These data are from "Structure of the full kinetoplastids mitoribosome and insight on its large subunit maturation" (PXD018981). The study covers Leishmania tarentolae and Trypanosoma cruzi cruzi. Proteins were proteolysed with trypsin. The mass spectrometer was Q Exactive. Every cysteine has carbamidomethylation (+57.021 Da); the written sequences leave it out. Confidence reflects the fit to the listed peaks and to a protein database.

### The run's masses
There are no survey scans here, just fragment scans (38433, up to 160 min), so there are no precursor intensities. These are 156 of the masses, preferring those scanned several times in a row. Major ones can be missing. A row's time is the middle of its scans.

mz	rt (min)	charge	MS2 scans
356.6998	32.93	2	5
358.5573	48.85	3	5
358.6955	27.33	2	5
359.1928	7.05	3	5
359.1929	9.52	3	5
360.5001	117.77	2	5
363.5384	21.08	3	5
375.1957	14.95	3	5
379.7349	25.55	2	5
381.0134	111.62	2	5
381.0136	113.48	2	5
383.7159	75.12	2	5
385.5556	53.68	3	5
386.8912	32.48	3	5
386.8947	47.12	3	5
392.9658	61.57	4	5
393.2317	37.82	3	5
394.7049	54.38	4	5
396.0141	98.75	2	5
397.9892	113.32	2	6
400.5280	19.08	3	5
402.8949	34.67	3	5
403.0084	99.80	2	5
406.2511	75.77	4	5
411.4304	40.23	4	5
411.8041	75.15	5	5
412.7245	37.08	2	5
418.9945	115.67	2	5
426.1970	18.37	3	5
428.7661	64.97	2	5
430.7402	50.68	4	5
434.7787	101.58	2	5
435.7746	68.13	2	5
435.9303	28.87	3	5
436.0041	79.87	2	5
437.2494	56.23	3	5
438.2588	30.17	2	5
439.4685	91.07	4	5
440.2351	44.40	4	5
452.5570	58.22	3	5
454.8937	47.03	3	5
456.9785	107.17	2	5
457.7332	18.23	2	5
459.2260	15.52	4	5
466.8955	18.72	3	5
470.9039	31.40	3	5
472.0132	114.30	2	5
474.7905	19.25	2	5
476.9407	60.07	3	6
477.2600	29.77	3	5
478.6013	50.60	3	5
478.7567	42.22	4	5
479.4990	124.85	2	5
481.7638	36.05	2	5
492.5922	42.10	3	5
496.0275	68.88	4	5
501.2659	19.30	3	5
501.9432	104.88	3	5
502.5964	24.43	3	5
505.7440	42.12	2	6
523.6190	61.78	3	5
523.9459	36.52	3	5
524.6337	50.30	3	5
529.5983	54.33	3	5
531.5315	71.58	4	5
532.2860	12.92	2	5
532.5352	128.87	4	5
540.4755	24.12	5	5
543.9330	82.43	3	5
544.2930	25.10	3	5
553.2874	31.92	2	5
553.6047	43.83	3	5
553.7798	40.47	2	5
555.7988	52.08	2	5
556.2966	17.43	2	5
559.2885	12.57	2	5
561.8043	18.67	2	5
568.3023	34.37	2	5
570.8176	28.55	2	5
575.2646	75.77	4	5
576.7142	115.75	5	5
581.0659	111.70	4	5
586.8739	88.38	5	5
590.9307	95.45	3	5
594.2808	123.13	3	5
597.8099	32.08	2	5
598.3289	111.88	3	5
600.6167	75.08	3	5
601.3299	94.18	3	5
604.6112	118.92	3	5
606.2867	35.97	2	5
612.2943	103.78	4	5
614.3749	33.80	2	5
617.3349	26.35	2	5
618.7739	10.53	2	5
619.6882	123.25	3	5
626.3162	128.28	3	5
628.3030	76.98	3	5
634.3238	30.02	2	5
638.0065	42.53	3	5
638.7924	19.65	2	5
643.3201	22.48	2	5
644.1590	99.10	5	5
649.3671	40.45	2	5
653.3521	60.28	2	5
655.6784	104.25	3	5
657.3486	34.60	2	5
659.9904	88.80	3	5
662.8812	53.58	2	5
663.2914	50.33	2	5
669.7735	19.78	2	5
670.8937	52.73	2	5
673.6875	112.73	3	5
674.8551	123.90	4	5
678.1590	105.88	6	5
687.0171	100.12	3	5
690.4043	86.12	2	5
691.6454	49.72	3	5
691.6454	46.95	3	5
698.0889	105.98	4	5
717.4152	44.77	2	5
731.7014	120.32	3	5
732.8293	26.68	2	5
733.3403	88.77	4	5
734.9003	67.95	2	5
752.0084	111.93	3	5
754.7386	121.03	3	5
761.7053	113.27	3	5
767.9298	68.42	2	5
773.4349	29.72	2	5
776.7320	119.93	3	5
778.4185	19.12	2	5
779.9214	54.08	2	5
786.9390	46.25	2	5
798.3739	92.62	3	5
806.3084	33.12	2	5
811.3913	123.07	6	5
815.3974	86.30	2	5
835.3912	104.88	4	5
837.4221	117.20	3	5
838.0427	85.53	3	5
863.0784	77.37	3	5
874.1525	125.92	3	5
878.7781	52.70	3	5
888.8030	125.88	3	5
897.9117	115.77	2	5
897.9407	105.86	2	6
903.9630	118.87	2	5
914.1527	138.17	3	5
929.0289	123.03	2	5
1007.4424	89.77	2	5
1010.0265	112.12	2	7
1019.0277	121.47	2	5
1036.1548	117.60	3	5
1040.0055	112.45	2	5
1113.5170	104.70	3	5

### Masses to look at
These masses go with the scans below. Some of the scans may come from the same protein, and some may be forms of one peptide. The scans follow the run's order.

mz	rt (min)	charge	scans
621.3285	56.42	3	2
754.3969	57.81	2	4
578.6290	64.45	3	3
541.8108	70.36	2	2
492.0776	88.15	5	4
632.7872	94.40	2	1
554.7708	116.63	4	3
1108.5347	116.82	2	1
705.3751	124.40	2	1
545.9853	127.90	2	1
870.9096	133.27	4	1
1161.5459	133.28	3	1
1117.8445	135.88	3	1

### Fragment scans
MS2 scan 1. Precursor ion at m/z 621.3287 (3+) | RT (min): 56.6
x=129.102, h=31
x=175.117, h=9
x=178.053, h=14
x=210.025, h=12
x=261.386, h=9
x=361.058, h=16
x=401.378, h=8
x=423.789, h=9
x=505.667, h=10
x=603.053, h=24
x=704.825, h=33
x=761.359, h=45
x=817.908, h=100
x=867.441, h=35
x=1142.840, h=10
Proposed sequence: KVIISYCPNRGSPNTR
Confidence: fairly confident
Fragment ions: 175.117 [y1], 704.825 [y12^2], 761.359 [y13^2], 817.908 [y14^2], 867.441 [y15^2]

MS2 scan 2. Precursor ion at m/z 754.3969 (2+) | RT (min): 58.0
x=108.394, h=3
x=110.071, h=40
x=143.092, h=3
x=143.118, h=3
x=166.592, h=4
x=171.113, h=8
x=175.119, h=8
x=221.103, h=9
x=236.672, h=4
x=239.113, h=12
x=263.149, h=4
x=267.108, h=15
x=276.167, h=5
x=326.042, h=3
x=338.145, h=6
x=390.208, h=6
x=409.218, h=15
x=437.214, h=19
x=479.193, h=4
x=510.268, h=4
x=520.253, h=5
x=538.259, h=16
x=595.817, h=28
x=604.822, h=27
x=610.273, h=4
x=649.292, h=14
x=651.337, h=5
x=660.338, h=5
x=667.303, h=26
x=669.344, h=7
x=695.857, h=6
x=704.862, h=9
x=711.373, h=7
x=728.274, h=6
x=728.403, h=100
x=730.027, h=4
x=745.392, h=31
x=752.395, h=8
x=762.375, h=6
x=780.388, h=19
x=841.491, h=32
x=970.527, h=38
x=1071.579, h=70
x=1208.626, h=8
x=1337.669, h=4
Proposed sequence: VAEHTEIPLQNTR
Confidence: confident
Fragment ions: 110.071 [immonium H], 143.118 [a2], 171.113 [b2], 175.119 [y1], 221.103 [int(HT-18)], 239.113 [int(HT)], 267.108 [int(EH)], 276.167 [y2], 338.145 [int(AEH)], 390.208 [y3], 409.218 [a4], 437.214 [b4], 510.268 [a5], 520.253 [b5-18], 538.259 [b5], 595.817 [y10-18^2], 604.822 [y10^2], 649.292 [b6-18], 660.338 [y11-18^2], 667.303 [b6], 669.344 [y11^2], 695.857 [y12-18^2], 704.862 [y12^2], 711.373 [y6-17], 728.403 [y6], 745.392 [parent-18^2], 752.395 [a7], 762.375 [b7-18], 780.388 [b7], 841.491 [y7], 970.527 [y8], 1071.579 [y9], 1208.626 [y10], 1337.669 [y11]

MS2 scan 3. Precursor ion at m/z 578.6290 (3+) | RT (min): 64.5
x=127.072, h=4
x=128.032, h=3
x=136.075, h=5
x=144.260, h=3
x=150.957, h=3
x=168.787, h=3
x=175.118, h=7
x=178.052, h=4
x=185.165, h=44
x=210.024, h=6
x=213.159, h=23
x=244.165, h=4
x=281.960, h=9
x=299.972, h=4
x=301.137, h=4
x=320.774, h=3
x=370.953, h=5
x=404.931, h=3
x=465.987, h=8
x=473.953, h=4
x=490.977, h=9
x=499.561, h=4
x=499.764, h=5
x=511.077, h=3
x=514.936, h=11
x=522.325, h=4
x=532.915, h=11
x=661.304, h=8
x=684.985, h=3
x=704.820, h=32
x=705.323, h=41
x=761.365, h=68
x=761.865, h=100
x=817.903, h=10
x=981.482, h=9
Compared with scan 1, this peptide measures about 128.10 Da lighter. Recurring here: that scan's y1, y12^2, y13^2 and y14^2.
Proposed sequence: VIISYCPNRGSPNTR
Confidence: fairly confident
Fragment ions: 136.075 [immonium Y], 175.118 [y1], 185.165 [a2], 213.159 [b2], 499.764 [y9^2], 661.304 [y11^2], 704.820 [y12^2], 705.323 [y12^2+i], 761.365 [y13^2], 761.865 [y13^2+i], 817.903 [y14^2], 981.482 [y9-17]

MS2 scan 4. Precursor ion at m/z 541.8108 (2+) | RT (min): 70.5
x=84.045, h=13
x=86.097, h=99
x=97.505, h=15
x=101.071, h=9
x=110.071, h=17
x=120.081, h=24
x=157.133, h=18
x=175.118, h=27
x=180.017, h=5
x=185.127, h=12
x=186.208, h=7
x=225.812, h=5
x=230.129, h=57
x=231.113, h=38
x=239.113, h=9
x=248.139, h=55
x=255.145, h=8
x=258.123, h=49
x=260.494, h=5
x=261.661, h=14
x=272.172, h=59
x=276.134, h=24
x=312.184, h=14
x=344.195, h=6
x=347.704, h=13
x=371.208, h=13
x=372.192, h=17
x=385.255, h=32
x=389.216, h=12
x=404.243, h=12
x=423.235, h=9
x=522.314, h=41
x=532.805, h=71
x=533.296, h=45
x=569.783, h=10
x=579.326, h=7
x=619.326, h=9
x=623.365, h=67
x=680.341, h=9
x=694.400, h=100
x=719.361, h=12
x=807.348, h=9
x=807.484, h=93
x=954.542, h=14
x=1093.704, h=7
Proposed sequence: QFLATHLPR
Confidence: tentative
Not ruled out: QFIATHLPR, tentative
Mass alone cannot separate the I and L versions.
Fragment ions (top candidate): 84.045 [immonium Q-17], 86.097 [immonium L/I], 101.071 [a1], 110.071 [immonium H], 120.081 [immonium F], 157.133 [int(LA-28)], 175.118 [y1], 185.127 [int(LA)], 239.113 [int(TH)], 248.139 [a2], 255.145 [y2-17], 258.123 [b2-18], 261.661 [y4^2], 272.172 [y2], 276.134 [b2], 312.184 [y5^2], 347.704 [y6^2], 371.208 [b3-18], 372.192 [b3-17], 385.255 [y3], 389.216 [b3], 404.243 [y7^2], 423.235 [int(LATH)], 522.314 [y4], 532.805 [parent-18^2], 533.296 [parent-17^2], 623.365 [y5], 680.341 [b6-18], 694.400 [y6], 807.484 [y7], 954.542 [y8]

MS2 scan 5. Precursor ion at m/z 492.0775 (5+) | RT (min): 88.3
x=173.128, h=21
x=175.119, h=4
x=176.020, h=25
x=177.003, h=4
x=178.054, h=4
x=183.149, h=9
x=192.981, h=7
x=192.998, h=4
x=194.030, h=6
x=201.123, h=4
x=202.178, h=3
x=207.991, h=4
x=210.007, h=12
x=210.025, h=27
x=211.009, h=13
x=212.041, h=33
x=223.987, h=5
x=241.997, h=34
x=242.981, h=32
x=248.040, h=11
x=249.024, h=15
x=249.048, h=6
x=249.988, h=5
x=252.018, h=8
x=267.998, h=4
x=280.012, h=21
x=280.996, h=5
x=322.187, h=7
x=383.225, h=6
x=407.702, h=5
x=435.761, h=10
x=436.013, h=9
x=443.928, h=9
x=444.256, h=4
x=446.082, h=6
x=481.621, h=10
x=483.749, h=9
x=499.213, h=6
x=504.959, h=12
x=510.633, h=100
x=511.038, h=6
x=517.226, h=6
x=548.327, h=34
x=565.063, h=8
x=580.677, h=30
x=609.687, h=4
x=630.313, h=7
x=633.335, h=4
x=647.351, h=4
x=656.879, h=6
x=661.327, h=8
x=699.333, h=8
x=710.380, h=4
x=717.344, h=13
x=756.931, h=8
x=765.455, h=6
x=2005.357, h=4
Proposed sequence: no confident match

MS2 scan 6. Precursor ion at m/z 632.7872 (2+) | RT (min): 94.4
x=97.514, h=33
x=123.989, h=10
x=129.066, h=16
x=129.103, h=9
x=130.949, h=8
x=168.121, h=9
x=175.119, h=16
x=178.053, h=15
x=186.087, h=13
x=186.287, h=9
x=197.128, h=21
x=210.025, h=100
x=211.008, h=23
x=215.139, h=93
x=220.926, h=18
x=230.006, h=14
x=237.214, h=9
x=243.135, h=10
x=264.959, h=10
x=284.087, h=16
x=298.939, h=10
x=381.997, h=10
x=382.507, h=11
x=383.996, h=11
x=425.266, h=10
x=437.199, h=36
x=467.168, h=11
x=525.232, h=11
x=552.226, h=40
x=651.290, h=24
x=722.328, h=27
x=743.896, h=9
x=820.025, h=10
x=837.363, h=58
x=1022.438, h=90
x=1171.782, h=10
Proposed sequence: EIGQDAVDMMR
Confidence: confident
Fragment ions: 175.119 [y1], 186.087 [int(GQ)], 215.139 [a2], 243.135 [b2], 437.199 [y3], 525.232 [b5-18], 552.226 [y4], 651.290 [y5], 722.328 [y6], 837.363 [y7], 1022.438 [y9]

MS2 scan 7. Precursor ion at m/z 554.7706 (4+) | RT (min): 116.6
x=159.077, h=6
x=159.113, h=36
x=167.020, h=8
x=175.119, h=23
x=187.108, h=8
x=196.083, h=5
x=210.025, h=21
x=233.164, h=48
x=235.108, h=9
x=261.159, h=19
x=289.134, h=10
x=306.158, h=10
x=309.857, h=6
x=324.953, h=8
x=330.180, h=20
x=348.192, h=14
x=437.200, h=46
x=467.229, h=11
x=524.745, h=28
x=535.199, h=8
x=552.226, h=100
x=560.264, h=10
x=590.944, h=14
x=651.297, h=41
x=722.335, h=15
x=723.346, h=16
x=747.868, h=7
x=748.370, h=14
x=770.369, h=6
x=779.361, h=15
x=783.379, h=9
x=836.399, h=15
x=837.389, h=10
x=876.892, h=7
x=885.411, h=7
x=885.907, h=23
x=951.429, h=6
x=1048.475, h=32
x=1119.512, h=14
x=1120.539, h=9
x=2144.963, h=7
Relative to scan 6, this peptide measures about 951.49 Da heavier. Shared peaks include scan 6's y1, y3, y4, y5 and y6.
Proposed sequence: LFSVPDHREIGQDAVDMMR
Confidence: confident
Fragment ions: 159.113 [int(SV-28)], 175.119 [y1], 187.108 [int(SV)], 233.164 [a2], 235.108 [int(FS)], 261.159 [b2], 289.134 [y2-17], 306.158 [y2], 330.180 [b3-18], 348.192 [b3], 437.200 [y3], 535.199 [y4-17], 552.226 [y4], 651.297 [y5], 722.335 [y6], 747.868 [b13^2], 748.370 [int(PDHREI)], 770.369 [y13-18^2], 779.361 [y13^2], 783.379 [b14^2], 876.892 [y15-17^2], 885.411 [y15^2]

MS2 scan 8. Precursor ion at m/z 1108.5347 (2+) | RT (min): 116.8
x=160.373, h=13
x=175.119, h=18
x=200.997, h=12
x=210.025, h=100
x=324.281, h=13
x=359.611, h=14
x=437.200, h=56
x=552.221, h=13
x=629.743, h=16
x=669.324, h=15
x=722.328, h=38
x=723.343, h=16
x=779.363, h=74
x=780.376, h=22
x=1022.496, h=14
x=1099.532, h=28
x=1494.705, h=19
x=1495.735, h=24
The same neutral mass as scan 7, at another charge and at about the same time. Recurring here: that scan's y1, y3, y4, y6 and y13^2.
Proposed sequence: LFSVPDHREIGQDAVDMMR
Confidence: fairly confident
Fragment ions: 175.119 [y1], 437.200 [y3], 552.221 [y4], 722.328 [y6], 779.363 [y13^2], 1099.532 [parent-18^2], 1494.705 [b13]

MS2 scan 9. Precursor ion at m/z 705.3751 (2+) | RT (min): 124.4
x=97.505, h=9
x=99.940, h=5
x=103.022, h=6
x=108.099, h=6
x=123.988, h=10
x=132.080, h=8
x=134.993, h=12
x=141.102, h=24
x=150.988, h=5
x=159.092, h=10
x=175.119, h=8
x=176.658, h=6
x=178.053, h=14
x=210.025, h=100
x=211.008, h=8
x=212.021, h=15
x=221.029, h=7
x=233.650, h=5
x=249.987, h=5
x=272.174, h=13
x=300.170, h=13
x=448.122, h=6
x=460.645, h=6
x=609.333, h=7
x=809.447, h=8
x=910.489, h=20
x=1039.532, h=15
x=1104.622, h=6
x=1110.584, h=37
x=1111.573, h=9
Proposed sequence: LWAETSITGLYR
Confidence: confident
Fragment ions: 159.092 [immonium W], 175.119 [y1], 272.174 [a2], 300.170 [b2], 609.333 [y5], 809.447 [y7], 910.489 [y8], 1039.532 [y9], 1110.584 [y10]

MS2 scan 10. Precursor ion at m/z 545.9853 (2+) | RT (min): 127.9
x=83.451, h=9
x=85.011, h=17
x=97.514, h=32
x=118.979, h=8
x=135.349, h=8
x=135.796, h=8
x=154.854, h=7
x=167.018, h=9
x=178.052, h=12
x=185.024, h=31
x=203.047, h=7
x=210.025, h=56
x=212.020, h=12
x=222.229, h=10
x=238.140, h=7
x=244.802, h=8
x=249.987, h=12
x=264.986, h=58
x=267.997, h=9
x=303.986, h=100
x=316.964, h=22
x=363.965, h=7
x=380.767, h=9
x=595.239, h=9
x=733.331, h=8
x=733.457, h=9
Proposed sequence: no peptide assigned

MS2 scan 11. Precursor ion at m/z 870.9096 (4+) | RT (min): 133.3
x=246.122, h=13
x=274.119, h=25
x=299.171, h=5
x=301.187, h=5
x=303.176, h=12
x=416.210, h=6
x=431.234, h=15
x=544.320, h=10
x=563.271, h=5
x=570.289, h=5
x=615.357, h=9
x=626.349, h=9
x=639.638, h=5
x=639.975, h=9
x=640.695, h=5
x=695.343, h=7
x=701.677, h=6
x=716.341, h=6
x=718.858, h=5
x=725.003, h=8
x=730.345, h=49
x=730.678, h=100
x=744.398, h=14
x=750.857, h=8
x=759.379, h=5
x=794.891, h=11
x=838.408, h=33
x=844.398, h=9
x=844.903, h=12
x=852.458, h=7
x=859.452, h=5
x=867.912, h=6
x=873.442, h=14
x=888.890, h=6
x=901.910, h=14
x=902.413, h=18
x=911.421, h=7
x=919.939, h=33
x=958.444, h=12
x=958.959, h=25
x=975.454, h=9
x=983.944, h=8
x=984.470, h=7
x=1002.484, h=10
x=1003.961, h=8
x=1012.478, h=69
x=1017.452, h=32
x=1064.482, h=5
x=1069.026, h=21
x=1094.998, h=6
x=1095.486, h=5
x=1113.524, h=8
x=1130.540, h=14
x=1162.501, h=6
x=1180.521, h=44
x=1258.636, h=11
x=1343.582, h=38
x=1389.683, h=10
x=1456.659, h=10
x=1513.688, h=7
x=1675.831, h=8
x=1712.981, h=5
Proposed sequence: KLSEEEWDYYLGQYSAQMKQEEEAIQQR isolated at M+1
Confidence: confident
Fragment ions: 299.171 [int(LGQ)], 303.176 [y2], 431.234 [y3], 544.320 [y4], 615.357 [y5], 695.343 [y11^2], 716.341 [b6], 744.398 [y6], 750.857 [y12-17^2], 759.379 [y12^2], 794.891 [y13^2], 838.408 [y14^2], 873.442 [y7], 902.413 [b7], 911.421 [y15-17^2], 919.939 [y15^2], 975.454 [y16-17^2], 984.470 [y8-18], 1002.484 [y8], 1003.961 [y17-17^2], 1012.478 [y17^2], 1017.452 [b8], 1069.026 [y18^2], 1113.524 [y9-17], 1130.540 [y9], 1162.501 [b9-18], 1180.521 [b9], 1258.636 [y10], 1343.582 [b10], 1389.683 [y11], 1456.659 [b11], 1513.688 [b12]

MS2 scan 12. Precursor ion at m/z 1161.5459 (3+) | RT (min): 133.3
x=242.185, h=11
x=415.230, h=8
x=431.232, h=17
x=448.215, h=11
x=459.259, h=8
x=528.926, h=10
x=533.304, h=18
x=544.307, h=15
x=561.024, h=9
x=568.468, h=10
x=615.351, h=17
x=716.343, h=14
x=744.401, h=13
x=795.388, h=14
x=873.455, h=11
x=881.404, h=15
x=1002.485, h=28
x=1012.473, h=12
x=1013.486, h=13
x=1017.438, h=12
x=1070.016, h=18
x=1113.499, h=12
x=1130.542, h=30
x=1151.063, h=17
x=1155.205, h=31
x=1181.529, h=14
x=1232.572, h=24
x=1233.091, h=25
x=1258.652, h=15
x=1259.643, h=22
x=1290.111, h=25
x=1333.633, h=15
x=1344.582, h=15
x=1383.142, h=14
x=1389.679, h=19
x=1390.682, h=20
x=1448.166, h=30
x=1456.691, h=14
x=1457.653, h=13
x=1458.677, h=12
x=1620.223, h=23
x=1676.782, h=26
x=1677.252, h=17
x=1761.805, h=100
Proposed sequence: KLSEEEWDYYLGQYSAQMKQEEEAIQQR isolated at M+3
Confidence: fairly confident
Fragment ions: 242.185 [b2], 431.232 [y3], 615.351 [y5], 716.343 [b6], 744.401 [y6], 873.455 [y7], 1002.485 [y8], 1012.473 [y17^2], 1017.438 [b8], 1113.499 [y9-17], 1130.542 [y9], 1258.652 [y10], 1389.679 [y11], 1390.682 [y11+i], 1456.691 [b11]

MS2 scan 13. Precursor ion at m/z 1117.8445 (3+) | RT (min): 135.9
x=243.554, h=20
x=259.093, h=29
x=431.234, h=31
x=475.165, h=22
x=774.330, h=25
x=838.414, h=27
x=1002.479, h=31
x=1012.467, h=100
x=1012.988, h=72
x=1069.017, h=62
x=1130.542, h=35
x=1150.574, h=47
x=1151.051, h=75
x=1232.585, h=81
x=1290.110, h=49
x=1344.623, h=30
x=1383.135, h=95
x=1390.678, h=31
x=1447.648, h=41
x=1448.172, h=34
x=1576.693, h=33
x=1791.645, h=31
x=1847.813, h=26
Proposed sequence: LSEEEWDYYLGQYSAQMKQEEEAIQQR
Confidence: fairly confident
Fragment ions: 431.234 [y3], 475.165 [int(SEEE)], 774.330 [b6], 838.414 [y14^2], 1002.479 [y8], 1012.467 [y17^2], 1069.017 [y18^2], 1130.542 [y9]

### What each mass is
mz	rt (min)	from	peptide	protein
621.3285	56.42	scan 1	KVIISYCPNRGSPNTR	Large ribosomal subunit protein mL43 (A0A2V2V6W7)
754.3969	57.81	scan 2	VAEHTEIPLQNTR	Large ribosomal subunit protein mL43 (A0A2V2V6W7)
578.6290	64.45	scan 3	VIISYCPNRGSPNTR	Large ribosomal subunit protein mL43 (A0A2V2V6W7)
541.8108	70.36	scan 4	QFLATHLPR (I or L uncertain)	Large ribosomal subunit protein mL43 (A0A2V2V6W7)
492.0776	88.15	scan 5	unknown	-
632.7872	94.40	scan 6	EIGQDAVDMMR	Large ribosomal subunit protein mL43 (A0A2V2V6W7)
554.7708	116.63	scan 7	LFSVPDHREIGQDAVDMMR	Large ribosomal subunit protein mL43 (A0A2V2V6W7)
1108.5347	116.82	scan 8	LFSVPDHREIGQDAVDMMR	Large ribosomal subunit protein mL43 (A0A2V2V6W7)
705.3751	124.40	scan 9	LWAETSITGLYR	Large ribosomal subunit protein mL43 (A0A2V2V6W7)
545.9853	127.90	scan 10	unknown	-
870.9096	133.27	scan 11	KLSEEEWDYYLGQYSAQMKQEEEAIQQR isolated at M+1	Large ribosomal subunit protein mL43 (A0A2V2V6W7)
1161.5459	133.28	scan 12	KLSEEEWDYYLGQYSAQMKQEEEAIQQR isolated at M+3	Large ribosomal subunit protein mL43 (A0A2V2V6W7)
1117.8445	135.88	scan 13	LSEEEWDYYLGQYSAQMKQEEEAIQQR	Large ribosomal subunit protein mL43 (A0A2V2V6W7)

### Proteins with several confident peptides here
- Scans 1, 2, 3, 4, 6, 7, 8, 9, 11, 12 and 13: 9 peptides of Large ribosomal subunit protein mL43 (C4B63_129g46, A0A2V2V6W7, Trypanosoma cruzi). These scans cover residues 11-35, 51-62, 135-175 and 220-238 of its 260 residues.